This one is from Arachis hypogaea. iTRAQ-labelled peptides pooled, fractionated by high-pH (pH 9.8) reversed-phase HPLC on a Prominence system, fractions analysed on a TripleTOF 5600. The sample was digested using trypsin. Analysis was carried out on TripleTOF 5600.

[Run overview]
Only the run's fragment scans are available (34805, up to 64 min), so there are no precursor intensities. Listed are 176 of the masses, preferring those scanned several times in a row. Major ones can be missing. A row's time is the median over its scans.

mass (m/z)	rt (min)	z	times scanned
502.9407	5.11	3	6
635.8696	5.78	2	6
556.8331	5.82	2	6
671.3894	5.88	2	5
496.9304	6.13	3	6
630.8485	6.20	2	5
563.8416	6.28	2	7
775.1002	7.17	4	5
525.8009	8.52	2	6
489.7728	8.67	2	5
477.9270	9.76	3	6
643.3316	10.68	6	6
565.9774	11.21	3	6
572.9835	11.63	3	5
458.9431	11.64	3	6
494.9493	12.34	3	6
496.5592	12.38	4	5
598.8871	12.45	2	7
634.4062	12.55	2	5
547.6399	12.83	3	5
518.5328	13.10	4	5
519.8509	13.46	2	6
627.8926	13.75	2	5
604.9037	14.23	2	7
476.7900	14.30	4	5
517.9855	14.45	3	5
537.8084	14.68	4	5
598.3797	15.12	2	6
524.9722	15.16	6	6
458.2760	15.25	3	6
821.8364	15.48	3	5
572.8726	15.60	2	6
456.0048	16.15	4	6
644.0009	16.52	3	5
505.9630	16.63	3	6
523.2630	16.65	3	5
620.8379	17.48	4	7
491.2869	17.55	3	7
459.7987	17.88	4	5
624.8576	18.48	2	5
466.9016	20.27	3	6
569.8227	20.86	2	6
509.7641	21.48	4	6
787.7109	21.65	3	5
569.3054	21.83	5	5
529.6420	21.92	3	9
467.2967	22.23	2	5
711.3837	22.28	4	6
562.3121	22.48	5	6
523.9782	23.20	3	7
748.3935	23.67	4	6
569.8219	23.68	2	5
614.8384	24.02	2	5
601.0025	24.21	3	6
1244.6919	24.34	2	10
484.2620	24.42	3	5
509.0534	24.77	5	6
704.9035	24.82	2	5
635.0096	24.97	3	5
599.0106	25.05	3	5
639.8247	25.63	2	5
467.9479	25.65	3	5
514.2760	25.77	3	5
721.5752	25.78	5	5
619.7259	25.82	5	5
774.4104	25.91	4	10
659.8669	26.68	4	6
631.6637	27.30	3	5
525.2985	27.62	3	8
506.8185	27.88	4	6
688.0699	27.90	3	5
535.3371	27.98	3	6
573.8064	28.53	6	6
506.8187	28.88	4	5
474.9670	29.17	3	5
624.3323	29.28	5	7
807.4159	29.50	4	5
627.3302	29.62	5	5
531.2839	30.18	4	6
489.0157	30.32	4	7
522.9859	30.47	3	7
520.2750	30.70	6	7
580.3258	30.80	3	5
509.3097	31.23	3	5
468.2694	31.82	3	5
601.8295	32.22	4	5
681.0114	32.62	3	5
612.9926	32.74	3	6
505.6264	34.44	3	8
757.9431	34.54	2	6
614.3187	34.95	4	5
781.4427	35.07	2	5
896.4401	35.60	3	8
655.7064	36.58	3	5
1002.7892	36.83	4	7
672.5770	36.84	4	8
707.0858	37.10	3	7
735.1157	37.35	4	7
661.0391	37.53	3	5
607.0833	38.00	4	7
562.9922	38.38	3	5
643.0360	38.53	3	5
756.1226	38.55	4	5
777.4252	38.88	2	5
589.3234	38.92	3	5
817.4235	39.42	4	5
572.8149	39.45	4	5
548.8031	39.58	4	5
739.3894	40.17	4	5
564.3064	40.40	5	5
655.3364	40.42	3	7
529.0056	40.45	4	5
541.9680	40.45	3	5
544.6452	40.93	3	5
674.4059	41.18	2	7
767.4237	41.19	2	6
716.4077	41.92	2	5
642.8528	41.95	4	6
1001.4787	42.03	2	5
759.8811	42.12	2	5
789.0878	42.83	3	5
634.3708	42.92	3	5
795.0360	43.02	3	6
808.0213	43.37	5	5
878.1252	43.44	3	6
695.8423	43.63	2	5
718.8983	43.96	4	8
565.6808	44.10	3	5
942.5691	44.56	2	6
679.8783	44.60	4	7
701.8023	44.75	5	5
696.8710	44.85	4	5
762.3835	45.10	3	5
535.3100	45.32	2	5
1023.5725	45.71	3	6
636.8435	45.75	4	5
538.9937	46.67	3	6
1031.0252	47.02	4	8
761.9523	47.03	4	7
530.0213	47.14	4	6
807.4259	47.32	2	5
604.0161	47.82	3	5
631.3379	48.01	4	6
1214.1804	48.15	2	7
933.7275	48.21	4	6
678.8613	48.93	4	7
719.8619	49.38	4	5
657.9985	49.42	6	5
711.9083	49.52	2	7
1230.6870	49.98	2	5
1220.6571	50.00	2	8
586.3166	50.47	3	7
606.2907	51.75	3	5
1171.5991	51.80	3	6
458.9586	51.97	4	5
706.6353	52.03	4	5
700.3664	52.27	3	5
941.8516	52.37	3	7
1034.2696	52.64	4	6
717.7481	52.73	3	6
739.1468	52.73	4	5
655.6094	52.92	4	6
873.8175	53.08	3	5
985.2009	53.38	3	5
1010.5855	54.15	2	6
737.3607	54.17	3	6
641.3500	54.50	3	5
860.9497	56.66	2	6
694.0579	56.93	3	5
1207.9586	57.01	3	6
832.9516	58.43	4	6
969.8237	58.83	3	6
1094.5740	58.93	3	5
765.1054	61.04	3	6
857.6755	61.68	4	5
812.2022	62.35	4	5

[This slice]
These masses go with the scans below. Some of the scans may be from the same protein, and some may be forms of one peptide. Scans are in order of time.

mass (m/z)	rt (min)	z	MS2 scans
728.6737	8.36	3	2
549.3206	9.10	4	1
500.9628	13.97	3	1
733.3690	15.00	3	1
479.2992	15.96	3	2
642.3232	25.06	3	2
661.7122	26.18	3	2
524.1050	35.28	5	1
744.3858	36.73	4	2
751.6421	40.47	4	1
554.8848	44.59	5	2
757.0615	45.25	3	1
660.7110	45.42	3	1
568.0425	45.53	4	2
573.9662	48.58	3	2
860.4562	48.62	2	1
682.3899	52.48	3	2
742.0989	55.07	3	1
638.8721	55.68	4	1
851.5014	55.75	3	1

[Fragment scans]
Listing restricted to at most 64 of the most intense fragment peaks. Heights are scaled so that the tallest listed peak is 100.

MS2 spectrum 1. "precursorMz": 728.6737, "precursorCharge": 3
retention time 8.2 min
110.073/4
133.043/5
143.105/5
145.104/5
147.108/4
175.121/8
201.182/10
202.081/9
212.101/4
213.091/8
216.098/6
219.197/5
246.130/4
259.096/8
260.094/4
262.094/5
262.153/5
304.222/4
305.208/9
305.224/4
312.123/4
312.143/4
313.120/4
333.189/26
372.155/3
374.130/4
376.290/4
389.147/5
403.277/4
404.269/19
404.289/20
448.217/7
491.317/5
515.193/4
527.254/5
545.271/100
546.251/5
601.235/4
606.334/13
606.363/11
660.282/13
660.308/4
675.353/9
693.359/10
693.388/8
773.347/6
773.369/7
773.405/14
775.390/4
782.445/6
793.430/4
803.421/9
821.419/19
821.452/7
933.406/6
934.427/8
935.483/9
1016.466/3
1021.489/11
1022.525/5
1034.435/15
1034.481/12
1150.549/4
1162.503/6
Interpreted peaks: 175.121 (y1), 262.153 (y2), 333.189 (y3), 448.217 (y4), 545.271 (y5), 660.282 (y6), 773.369 (y7), 933.406 (y8), 1162.503 (y10), 404.289 (b1), 491.317 (b2), 606.334 (b3), 693.359 (b4), 821.419 (b5), 935.483 (b6), 1022.525 (b7), 1150.549 (b8), 216.098 (y4-NH3 2+), 527.254 (y5-H2O), 1016.466 (y9-H2O), 675.353 (b4-H2O), 803.421 (b5-H2O), 376.290 (a1), 202.081 (internal NS), 389.147 (internal C(+57.02)LD), 133.043 (immonium C(cam))
Ranking:
1. (+304.21)-VSDSQNSQTC(+57.02)LDPDASR (secure)

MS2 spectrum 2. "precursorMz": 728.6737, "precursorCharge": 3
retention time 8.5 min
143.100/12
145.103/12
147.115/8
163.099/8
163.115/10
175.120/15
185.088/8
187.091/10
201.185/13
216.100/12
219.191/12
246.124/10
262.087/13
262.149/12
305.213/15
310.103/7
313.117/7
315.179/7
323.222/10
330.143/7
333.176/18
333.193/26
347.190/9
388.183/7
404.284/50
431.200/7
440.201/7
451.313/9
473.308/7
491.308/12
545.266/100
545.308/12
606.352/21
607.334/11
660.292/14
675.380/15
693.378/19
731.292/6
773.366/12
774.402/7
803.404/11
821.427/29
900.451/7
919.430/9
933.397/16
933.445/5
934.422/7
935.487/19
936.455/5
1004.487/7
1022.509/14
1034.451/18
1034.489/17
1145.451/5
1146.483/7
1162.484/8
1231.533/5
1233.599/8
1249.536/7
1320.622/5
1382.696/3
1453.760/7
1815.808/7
Same precursor as scan 1 and at about the same time. The peaks in common include scan 1's b7, y1, y2, y3, y5, y6, y7 and y8.
Interpreted peaks: 175.120 (y1), 262.149 (y2), 333.193 (y3), 545.266 (y5), 660.292 (y6), 773.366 (y7), 933.397 (y8), 1034.451 (y9), 1249.536 (y11), 404.284 (b1), 491.308 (b2), 606.352 (b3), 693.378 (b4), 821.427 (b5), 935.487 (b6), 1022.509 (b7), 315.179 (y3-H2O), 216.100 (y4-NH3 2+), 1231.533 (y11-H2O), 473.308 (b2-H2O), 803.404 (b5-H2O), 1004.487 (b7-H2O), 1233.599 (b9-H2O), 262.087 (internal TC(+57.02)), 305.213 (intact tag)
Ranking:
1. (+304.21)-VSDSQNSQTC(+57.02)LDPDASR (secure)

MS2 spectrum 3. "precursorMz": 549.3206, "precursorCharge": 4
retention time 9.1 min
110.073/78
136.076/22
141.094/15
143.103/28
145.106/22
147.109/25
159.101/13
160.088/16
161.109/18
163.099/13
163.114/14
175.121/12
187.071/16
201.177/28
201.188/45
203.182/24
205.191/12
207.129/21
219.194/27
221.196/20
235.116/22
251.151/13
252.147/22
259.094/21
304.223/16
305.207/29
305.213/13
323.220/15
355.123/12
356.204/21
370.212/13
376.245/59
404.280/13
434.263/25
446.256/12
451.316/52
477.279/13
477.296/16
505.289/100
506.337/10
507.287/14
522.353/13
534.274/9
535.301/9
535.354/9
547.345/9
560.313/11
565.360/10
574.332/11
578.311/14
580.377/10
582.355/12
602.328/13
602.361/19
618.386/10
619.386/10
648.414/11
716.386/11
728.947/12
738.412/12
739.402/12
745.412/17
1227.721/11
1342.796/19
Interpreted peaks: none made
Ranking: unassigned

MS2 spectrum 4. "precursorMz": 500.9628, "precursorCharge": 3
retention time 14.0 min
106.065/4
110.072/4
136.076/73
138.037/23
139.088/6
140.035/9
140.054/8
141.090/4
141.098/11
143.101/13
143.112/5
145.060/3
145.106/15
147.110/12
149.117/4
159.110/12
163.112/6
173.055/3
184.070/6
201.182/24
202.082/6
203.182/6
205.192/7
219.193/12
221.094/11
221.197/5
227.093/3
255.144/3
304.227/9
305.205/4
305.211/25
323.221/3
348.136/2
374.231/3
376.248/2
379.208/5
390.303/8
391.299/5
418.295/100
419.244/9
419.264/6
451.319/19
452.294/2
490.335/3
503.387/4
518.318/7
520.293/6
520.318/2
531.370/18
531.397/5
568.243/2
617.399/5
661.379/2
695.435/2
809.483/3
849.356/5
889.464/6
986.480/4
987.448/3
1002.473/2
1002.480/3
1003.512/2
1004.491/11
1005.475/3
Interpreted peaks: none made
Ranking: unidentified

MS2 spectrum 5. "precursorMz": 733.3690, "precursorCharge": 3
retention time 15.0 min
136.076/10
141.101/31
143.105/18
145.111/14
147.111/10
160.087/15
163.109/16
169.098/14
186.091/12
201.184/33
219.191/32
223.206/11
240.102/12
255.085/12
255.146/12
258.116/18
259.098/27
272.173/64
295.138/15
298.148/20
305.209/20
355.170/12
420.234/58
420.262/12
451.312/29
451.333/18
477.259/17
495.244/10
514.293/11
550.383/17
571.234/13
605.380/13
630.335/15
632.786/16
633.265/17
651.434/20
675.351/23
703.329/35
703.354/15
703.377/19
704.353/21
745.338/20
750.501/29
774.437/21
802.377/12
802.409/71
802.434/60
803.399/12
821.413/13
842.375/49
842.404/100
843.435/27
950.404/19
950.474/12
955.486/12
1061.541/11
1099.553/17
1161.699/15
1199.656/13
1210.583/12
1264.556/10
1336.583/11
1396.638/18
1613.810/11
Interpreted peaks: 272.173 (y2), 745.338 (y6), 842.404 (y7), 955.486 (y8), 420.234 (b1), 477.259 (b2), 703.354 (b4), 802.434 (b5), 1099.553 (b8), 255.146 (y2-NH3), 1210.583 (y11-H2O), 571.234 (internal PSQEE), 305.209 (intact tag)
Ranking:
1. (+304.21)-N(+0.98)GPEVPAEGSLPSQEEPR (secure)

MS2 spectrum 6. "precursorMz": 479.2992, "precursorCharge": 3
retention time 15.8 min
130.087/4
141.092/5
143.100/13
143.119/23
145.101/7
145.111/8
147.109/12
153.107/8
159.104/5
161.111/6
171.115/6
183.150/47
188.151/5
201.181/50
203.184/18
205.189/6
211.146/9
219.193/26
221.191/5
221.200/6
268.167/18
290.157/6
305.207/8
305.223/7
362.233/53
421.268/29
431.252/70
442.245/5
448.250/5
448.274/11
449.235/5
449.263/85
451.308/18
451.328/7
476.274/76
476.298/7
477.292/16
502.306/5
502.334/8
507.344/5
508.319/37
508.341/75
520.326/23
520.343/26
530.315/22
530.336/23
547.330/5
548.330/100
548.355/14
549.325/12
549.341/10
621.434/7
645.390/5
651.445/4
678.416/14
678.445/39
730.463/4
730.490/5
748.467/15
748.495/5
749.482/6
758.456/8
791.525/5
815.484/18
Interpreted peaks: 508.341 (y2), 621.434 (y3), 678.445 (y4), 791.525 (y5), 362.233 (b1), 449.263 (b2), 548.330 (b3), 645.390 (b4), 815.484 (b6), 431.252 (b2-H2O), 530.315 (b3-H2O), 421.268 (a2), 520.343 (a3), 268.167 (internal PIG)
Ranking:
1. (+304.21)-GSVPIGIGK(+304.21) (secure)

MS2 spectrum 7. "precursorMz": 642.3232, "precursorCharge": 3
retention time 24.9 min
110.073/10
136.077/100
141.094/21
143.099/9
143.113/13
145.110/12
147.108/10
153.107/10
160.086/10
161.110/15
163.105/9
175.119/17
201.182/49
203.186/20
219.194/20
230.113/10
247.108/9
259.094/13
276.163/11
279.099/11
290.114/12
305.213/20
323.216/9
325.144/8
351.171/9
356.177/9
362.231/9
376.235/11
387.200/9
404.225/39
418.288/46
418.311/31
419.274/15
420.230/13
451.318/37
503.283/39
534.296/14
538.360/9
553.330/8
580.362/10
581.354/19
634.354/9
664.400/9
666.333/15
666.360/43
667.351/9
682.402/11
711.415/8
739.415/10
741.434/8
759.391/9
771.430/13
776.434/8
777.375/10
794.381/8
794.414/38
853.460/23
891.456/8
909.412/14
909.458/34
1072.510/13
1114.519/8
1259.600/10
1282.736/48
Interpreted peaks: 175.119 (y1), 276.163 (y2), 404.225 (y3), 503.283 (y4), 666.360 (y5), 794.414 (y6), 909.458 (y7), 1072.510 (y8), 418.288 (b1), 581.354 (b2), 682.402 (b3), 739.415 (b4), 853.460 (b5), 1259.600 (b8), 387.200 (y3-NH3), 777.375 (y6-NH3), 664.400 (b3-H2O), 1114.519 (b7-NH3), 136.077 (immonium Y), 305.213 (intact tag)
Ranking:
1. (+304.21)-LYTGNYDQYVQTR (secure)

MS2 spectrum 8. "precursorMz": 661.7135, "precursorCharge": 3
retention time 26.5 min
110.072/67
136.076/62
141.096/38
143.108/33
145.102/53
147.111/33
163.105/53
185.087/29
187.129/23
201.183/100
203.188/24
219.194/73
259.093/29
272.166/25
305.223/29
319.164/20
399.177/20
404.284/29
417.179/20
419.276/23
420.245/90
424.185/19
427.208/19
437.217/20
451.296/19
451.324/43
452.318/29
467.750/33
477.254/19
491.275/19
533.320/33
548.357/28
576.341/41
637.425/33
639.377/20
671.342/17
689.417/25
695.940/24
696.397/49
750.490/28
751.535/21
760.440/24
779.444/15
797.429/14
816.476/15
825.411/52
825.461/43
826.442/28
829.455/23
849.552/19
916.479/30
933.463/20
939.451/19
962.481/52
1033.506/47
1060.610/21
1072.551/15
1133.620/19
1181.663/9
Interpreted peaks: 451.324 (y1), 637.425 (y3), 750.490 (y4), 420.245 (b1), 533.320 (b2), 696.397 (b3), 962.481 (b5), 1033.506 (b6), 437.217 (internal EHAV), 110.072 (immonium H), 136.076 (immonium Y)
Ranking:
1. (+304.21)-DIYEHAVVLSVK(+304.21) via the M+2 peak (secure)

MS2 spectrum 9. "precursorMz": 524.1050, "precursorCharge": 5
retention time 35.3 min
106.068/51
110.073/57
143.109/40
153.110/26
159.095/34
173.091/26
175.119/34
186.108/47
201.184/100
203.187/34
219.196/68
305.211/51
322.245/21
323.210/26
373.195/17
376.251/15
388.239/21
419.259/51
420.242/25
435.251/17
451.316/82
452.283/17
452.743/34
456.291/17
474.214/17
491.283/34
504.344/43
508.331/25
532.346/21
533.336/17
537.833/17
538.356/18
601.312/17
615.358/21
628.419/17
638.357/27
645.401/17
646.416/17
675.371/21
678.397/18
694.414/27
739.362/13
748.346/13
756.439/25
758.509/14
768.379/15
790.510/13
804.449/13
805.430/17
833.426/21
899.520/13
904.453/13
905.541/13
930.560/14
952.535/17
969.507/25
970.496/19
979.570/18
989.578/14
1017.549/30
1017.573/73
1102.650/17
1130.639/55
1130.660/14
Interpreted peaks: 451.316 (y1), 790.510 (y4), 537.833 (y7 2+), 694.414 (y10 2+), 419.259 (b1), 833.426 (b4), 452.743 (b5 2+), 1017.573 (b6), 1130.639 (b7), 615.358 (b8 2+), 1102.650 (a7), 305.211 (intact tag)
Ranking:
1. (+304.21)-NREEALLVLAEAGRPLEK(+304.21) (secure)

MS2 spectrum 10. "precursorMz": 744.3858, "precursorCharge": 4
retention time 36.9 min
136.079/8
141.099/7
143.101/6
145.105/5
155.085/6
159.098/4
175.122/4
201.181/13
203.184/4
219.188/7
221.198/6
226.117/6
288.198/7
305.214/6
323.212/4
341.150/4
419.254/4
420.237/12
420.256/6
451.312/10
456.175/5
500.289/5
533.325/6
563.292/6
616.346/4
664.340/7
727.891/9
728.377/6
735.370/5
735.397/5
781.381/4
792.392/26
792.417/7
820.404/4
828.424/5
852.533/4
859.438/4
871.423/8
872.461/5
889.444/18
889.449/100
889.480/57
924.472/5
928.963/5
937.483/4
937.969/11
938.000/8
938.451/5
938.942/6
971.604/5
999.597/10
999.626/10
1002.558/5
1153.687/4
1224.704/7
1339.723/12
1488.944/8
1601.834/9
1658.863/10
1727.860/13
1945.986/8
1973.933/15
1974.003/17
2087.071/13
Interpreted peaks: 175.122 (y1), 563.292 (y5), 664.340 (y6), 735.370 (y7), 792.392 (y8), 889.449 (y9), 1002.558 (y10), 420.237 (b1), 852.533 (b2), 999.597 (b3), 1153.687 (b5), 1224.704 (b6), 937.483 (b12 2+), 871.423 (y9-H2O), 792.417 (b9-NH3 2+), 1727.860 (b11-NH3), 928.963 (b12-NH3 2+), 971.604 (a3), 226.117 (internal PGA)
Ranking:
1. (+304.21)-DK(+304.21)FPGANDFGSEVIPGATSIGMR (secure)

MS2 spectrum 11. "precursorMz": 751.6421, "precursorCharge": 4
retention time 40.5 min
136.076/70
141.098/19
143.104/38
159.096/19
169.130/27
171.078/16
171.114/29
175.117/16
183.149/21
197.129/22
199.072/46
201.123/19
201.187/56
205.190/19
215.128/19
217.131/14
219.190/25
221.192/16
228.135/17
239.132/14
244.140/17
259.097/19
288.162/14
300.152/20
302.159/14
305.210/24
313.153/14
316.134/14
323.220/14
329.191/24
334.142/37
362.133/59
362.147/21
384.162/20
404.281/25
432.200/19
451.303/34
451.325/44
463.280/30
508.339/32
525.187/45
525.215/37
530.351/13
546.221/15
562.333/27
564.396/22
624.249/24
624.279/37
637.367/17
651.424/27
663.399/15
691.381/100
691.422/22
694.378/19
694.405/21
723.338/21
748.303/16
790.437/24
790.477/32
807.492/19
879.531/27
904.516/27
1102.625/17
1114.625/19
Interpreted peaks: 451.325 (y1), 564.396 (y2), 651.424 (y3), 879.531 (y5), 463.280 (b2), 691.381 (b4), 790.477 (b5), 1114.625 (b8), 300.152 (internal AVE), 136.076 (immonium Y), 305.210 (intact tag)
Ranking:
1. (+304.21)-SAVEVPVQGPFGEDYSASPMSLK(+304.21) (uncertain)

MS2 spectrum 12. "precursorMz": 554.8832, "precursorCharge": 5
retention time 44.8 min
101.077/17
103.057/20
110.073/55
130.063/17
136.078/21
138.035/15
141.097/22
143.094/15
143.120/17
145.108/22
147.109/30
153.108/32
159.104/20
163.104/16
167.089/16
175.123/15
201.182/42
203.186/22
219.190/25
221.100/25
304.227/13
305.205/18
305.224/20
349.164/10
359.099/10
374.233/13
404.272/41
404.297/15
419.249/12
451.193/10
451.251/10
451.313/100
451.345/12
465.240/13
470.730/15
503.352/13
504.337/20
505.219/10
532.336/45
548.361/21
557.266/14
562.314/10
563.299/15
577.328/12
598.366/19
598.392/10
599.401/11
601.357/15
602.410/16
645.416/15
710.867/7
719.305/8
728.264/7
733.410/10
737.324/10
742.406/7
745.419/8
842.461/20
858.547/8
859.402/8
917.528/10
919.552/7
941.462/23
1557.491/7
Interpreted peaks: 451.313 (y1), 419.249 (b1), 532.336 (b2), 465.240 (b5 2+), 504.337 (a2), 110.073 (immonium H)
Ranking:
1. (+304.21)-NIMHESLGPDGGFSYYVFK(+304.21) via the M+1 peak (favoured)

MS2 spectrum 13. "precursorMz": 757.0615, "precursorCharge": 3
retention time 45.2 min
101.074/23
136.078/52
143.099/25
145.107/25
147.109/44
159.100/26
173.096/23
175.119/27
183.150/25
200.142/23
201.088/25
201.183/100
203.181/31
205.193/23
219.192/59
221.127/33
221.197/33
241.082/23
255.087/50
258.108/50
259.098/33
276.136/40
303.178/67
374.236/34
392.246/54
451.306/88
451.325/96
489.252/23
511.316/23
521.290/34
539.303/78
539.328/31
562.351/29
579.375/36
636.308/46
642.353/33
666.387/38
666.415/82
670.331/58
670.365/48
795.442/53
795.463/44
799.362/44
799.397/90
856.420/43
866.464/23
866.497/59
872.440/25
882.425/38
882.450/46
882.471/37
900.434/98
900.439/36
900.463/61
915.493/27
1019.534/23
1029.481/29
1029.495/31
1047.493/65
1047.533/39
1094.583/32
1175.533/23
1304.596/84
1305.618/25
Interpreted peaks: 451.325 (y1), 579.375 (y2), 666.415 (y3), 795.442 (y4), 866.497 (y5), 1094.583 (y7), 392.246 (b1), 539.303 (b2), 670.365 (b3), 799.397 (b4), 900.439 (b5), 1047.493 (b6), 1304.596 (b8), 562.351 (y2-NH3), 882.425 (b5-H2O), 1029.495 (b6-H2O), 511.316 (a2), 642.353 (a3), 872.440 (a5)
Ranking:
1. (+304.21)-SFMETFQEVAESQK(+304.21) (secure)

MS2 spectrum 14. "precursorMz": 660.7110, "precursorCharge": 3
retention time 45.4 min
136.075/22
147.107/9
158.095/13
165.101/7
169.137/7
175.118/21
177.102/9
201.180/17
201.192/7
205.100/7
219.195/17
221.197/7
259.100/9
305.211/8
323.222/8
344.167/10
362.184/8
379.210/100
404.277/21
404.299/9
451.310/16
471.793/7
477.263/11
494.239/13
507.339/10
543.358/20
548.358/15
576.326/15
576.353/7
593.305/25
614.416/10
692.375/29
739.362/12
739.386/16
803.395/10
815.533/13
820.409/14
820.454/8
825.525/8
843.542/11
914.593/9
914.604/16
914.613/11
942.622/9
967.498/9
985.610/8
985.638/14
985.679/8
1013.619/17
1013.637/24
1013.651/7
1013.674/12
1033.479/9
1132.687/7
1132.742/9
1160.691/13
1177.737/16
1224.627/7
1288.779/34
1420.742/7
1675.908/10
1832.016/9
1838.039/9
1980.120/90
Interpreted peaks: 175.118 (y1), 379.210 (y3), 494.239 (y4), 593.305 (y5), 692.375 (y6), 967.498 (y8), 1224.627 (y11), 1420.742 (y13), 404.277 (b1), 843.542 (b5), 942.622 (b6), 1013.637 (b7), 1160.691 (b8), 1288.779 (b9), 158.095 (y1-NH3), 362.184 (y3-NH3), 803.395 (y7-NH3), 543.358 (b2-NH3), 825.525 (b5-H2O), 914.613 (a6), 305.211 (intact tag)
Ranking:
1. (+304.21)-VRPVSVAFQVVDGFR (secure)

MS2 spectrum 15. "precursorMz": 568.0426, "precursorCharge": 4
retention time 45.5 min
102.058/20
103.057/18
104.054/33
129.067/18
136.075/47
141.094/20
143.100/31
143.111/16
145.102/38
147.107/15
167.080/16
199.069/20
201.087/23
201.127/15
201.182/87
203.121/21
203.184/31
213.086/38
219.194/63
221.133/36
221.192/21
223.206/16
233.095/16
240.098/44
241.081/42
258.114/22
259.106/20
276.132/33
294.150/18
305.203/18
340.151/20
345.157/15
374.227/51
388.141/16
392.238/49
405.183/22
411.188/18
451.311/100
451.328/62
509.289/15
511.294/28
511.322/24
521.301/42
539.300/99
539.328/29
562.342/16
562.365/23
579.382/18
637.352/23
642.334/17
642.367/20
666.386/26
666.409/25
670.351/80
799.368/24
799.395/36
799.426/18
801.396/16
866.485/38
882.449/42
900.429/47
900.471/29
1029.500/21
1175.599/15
The same neutral mass as scan 13, in a different charge state and at about the same time. Shared peaks include scan 13's b1, b3, b4, b5, y2, y3 and y5.
Interpreted peaks: 451.311 (y1), 579.382 (y2), 666.409 (y3), 866.485 (y5), 392.238 (b1), 670.351 (b3), 799.395 (b4), 900.429 (b5), 562.342 (y2-NH3), 539.300 (y7-NH3 2+), 521.301 (b2-H2O), 882.449 (b5-H2O), 1029.500 (b6-H2O), 511.322 (a2), 642.367 (a3), 104.054 (immonium M)
Ranking:
1. (+304.21)-SFMETFQEVAESQK(+304.21) (secure)

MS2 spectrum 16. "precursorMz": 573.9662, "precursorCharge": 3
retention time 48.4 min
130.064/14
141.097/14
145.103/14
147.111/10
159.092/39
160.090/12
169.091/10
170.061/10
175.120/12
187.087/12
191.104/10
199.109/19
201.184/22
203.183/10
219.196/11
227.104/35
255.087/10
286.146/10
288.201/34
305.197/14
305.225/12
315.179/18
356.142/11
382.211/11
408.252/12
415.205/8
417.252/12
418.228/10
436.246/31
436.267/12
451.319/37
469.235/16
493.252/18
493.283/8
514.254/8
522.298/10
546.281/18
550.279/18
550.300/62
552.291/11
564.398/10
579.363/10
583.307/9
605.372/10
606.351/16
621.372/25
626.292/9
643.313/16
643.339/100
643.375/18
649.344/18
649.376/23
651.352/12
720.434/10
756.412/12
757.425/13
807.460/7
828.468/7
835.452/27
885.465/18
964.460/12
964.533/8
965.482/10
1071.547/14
Interpreted peaks: 175.120 (y1), 288.201 (y2), 417.252 (y3), 546.281 (y4), 643.339 (y5), 756.412 (y6), 885.465 (y7), 1071.547 (y8), 436.246 (b1), 550.300 (b2), 649.376 (b3), 835.452 (b4), 408.252 (a1), 522.298 (a2), 621.372 (a3), 199.109 (internal PE-CO), 227.104 (internal PE), 356.142 (internal PEE), 159.092 (immonium W)
Ranking:
1. (+304.21)-MNVWEIPEELR (secure)

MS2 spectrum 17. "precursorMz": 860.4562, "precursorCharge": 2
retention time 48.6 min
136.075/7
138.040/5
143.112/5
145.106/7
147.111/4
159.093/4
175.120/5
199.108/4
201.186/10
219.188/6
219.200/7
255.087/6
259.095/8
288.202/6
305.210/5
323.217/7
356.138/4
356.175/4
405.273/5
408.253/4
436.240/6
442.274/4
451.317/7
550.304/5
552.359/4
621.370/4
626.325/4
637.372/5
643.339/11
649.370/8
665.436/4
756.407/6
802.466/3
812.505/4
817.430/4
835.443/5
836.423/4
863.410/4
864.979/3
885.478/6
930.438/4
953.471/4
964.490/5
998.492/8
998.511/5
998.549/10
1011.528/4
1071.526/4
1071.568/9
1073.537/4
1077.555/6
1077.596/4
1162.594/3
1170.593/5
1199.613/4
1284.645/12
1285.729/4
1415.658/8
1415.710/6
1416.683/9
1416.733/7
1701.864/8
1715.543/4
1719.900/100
Same neutral mass as scan 16, at another charge and at about the same time. Recurring here: scan 16's b2, b3, b4, y1, y2, y5, y7 and y8.
Interpreted peaks: 175.120 (y1), 288.202 (y2), 643.339 (y5), 885.478 (y7), 1071.568 (y8), 1170.593 (y9), 1284.645 (y10), 550.304 (b2), 649.370 (b3), 835.443 (b4), 964.490 (b5), 1077.555 (b6), 626.325 (y5-NH3), 817.430 (b4-H2O), 1415.658 (b9-NH3), 408.253 (a1), 621.370 (a3), 1719.900 (parent), 159.093 (immonium W)
Ranking:
1. (+304.21)-MNVWEIPEELR (secure)

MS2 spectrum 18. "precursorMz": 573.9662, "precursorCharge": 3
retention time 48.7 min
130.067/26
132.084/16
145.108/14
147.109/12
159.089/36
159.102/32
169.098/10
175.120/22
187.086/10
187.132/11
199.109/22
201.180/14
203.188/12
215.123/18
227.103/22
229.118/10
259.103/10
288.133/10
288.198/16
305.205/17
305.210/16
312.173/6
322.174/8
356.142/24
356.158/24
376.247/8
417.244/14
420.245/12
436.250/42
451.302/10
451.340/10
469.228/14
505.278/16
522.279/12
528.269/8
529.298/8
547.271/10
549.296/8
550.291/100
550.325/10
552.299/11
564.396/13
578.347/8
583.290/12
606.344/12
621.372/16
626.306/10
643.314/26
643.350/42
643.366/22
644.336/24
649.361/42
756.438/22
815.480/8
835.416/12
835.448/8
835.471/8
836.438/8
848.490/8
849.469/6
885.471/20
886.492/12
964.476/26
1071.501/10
Same precursor as scan 16 and at about the same time. The peaks in common include scan 16's b2, b3, b4, y1, y2, y3, y5 and y7.
Interpreted peaks: 175.120 (y1), 288.198 (y2), 417.244 (y3), 643.350 (y5), 322.174 (y5 2+), 756.438 (y6), 885.471 (y7), 436.250 (b1), 550.291 (b2), 649.361 (b3), 835.448 (b4), 964.476 (b5), 528.269 (y4-H2O), 626.306 (y5-NH3), 621.372 (a3), 356.142 (internal PEE), 469.228 (internal EIPE), 305.210 (intact tag)
Ranking:
1. (+304.21)-MNVWEIPEELR (secure)

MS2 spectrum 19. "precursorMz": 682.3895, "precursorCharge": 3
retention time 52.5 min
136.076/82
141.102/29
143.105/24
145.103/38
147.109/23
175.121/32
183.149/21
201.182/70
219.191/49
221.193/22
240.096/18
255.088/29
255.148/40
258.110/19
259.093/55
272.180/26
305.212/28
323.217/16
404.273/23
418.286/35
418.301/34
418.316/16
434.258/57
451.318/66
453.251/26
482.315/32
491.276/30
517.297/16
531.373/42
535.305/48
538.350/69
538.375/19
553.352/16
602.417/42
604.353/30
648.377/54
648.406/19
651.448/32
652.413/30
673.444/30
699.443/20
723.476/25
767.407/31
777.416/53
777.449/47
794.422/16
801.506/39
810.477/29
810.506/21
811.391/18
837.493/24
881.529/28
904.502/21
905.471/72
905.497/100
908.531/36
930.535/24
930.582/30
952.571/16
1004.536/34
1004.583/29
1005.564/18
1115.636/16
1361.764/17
Interpreted peaks: 175.121 (y1), 482.315 (y4), 652.413 (y6), 810.477 (y8), 881.529 (y9), 952.571 (y10), 1115.636 (y11), 418.301 (b1), 531.373 (b2), 602.417 (b3), 673.444 (b4), 801.506 (b5), 255.148 (y2-NH3), 136.076 (immonium Y), 305.212 (intact tag)
Ranking:
1. (+304.21)-LLAAQEYAASAGLPIPR (secure)

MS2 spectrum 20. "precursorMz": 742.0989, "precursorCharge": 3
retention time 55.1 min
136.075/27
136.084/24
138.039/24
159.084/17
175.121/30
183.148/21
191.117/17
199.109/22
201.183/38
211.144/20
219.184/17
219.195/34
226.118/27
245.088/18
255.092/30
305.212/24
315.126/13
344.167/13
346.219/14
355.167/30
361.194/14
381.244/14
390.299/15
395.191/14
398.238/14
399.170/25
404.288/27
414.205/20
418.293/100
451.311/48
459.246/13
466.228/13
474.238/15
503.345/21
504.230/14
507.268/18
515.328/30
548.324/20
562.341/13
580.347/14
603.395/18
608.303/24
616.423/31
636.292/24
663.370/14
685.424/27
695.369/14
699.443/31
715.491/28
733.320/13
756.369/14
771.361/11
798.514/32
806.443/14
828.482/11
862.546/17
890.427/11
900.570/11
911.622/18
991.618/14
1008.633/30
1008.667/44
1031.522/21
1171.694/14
Interpreted peaks: 175.121 (y1), 515.328 (y4), 685.424 (y6), 798.514 (y7), 911.622 (y8), 1008.667 (y9), 418.293 (b1), 699.443 (b4), 991.618 (y9-NH3), 390.299 (a1), 398.238 (internal LGLN), 136.075 (immonium Y), 305.212 (intact tag)
Ranking:
1. (+304.21)-LPPSPQEYPILGLNLLR (secure)

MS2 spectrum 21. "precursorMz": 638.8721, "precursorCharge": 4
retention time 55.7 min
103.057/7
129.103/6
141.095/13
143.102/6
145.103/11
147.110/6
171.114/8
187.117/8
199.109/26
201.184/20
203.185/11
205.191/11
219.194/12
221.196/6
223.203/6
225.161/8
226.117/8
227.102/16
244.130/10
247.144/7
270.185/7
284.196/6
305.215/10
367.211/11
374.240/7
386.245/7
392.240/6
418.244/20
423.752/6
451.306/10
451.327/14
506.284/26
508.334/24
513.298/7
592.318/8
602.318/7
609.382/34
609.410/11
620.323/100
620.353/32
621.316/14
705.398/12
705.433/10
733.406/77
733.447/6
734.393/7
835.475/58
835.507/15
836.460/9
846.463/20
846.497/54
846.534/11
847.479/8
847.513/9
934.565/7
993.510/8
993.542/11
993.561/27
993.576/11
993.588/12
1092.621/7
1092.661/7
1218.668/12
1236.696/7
Interpreted peaks: 451.306 (y1), 508.334 (y2), 609.382 (y3), 835.475 (y5), 418.244 (y5 2+), 934.565 (y6), 392.240 (b1), 506.284 (b2), 620.323 (b3), 733.406 (b4), 846.497 (b5), 993.561 (b6), 1092.621 (b7), 1236.696 (b9), 602.318 (b3-H2O), 1218.668 (b9-H2O), 227.102 (internal PE), 247.144 (internal FV), 284.196 (internal LGL), 374.240 (internal LLF)
Ranking:
1. (+304.21)-SNNLLFVSGVLGLVPETGK(+304.21) (secure)

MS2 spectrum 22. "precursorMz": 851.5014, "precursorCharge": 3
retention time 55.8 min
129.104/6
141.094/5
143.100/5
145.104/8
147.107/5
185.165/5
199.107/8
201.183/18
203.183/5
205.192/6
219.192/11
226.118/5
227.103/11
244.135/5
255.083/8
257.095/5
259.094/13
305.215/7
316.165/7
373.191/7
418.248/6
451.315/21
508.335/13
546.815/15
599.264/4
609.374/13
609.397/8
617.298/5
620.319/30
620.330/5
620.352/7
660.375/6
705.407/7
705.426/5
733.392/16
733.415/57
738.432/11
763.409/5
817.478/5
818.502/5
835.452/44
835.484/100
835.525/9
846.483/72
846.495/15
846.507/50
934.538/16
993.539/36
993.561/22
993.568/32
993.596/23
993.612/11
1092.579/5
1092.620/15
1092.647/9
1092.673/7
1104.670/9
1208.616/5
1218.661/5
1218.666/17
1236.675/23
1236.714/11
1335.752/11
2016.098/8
Same neutral mass as scan 21, in a different charge state and at about the same time. Shared peaks include that scan's b4, b5, b6, b9, y1, y2, y5 and y5 2+.
Interpreted peaks: 451.315 (y1), 508.335 (y2), 609.397 (y3), 738.432 (y4), 835.484 (y5), 418.248 (y5 2+), 934.538 (y6), 1104.670 (y8), 609.374 (y9 2+), 620.330 (b3), 733.415 (b4), 846.495 (b5), 993.568 (b6), 1092.647 (b7), 1236.675 (b9), 1335.752 (b10), 817.478 (y5-H2O), 1218.666 (b9-H2O), 818.502 (a5), 305.215 (intact tag)
Ranking:
1. (+304.21)-SNNLLFVSGVLGLVPETGK(+304.21) (secure)

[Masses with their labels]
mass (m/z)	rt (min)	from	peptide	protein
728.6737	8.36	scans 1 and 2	(+304.21)-VSDSQNSQTC(+57.02)LDPDASR	Glucose-1-phosphate adenylyltransferase (A0A445C2T1)
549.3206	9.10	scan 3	unassigned	-
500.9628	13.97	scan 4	unassigned	-
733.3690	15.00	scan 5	(+304.21)-N(+0.98)GPEVPAEGSLPSQEEPR	PWWP domain-containing protein (A0A445D3X3)
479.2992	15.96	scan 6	(+304.21)-GSVPIGIGK(+304.21)	Glucose-1-phosphate adenylyltransferase (A0A445C2T1)
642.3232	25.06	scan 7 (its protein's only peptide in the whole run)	(+304.21)-LYTGNYDQYVQTR	ABC transporter domain-containing protein (A0A445BWK1) (rests on one peptide)
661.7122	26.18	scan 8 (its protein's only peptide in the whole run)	(+304.21)-DIYEHAVVLSVK(+304.21) via the M+2 peak	CSN8/PSMD8/EIF3K domain-containing protein (A0A444ZT53) (rests on one peptide)
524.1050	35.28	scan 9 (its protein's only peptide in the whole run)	(+304.21)-NREEALLVLAEAGRPLEK(+304.21)	DYW domain-containing protein (A0A445A6W8) (rests on one peptide)
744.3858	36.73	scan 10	(+304.21)-DK(+304.21)FPGANDFGSEVIPGATSIGMR	Glucose-1-phosphate adenylyltransferase (A0A445C2T1)
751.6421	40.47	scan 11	(+304.21)-SAVEVPVQGPFGEDYSASPMSLK(+304.21) (uncertain)	PWWP domain-containing protein (A0A445D3X3), if the peptide is right
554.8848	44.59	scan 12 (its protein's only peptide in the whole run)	(+304.21)-NIMHESLGPDGGFSYYVFK(+304.21) via the M+1 peak (uncertain)	Nucleoporin Nup133/Nup155-like N-terminal domain-containing protein (A0A445C2T7), if the peptide is right (rests on one peptide)
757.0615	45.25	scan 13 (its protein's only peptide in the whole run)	(+304.21)-SFMETFQEVAESQK(+304.21)	RanBD1 domain-containing protein (A0A444XUA6) (rests on one peptide)
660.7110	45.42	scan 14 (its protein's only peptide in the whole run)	(+304.21)-VRPVSVAFQVVDGFR	Thiol protease aleurain-like (A0A445DW87) (rests on one peptide)
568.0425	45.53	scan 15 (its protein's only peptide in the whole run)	(+304.21)-SFMETFQEVAESQK(+304.21)	RanBD1 domain-containing protein (A0A444XUA6) (rests on one peptide)
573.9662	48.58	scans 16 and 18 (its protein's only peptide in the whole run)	(+304.21)-MNVWEIPEELR	Calcineurin-like phosphoesterase domain-containing protein (A0A445E7C4) (rests on one peptide)
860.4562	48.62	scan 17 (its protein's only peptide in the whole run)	(+304.21)-MNVWEIPEELR	Calcineurin-like phosphoesterase domain-containing protein (A0A445E7C4) (rests on one peptide)
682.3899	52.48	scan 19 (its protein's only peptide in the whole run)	(+304.21)-LLAAQEYAASAGLPIPR	1-acylglycerol-3-phosphate O-acyltransferase (A0A444YHI0) (rests on one peptide)
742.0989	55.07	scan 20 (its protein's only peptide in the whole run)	(+304.21)-LPPSPQEYPILGLNLLR	CSN8/PSMD8/EIF3K domain-containing protein (A0A444ZT53) (rests on one peptide)
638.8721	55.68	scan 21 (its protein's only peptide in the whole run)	(+304.21)-SNNLLFVSGVLGLVPETGK(+304.21)	Perchloric acid soluble translation inhibitor protein (B4UWE2) (rests on one peptide)
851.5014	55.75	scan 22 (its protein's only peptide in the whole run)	(+304.21)-SNNLLFVSGVLGLVPETGK(+304.21)	Perchloric acid soluble translation inhibitor protein (B4UWE2) (rests on one peptide)

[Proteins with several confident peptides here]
- Scans 1, 2, 6 and 10: 3 peptides of Glucose-1-phosphate adenylyltransferase (Ahy_A07g031085, A0A445C2T1). These scans cover residues 73-89, 316-338 and 455-463 of its 521 residues.
- Scans 8 and 20: 2 peptides of CSN8/PSMD8/EIF3K domain-containing protein (Ahy_B03g062131, A0A444ZT53). These scans cover residues 143-154 and 179-195 of its 338 residues.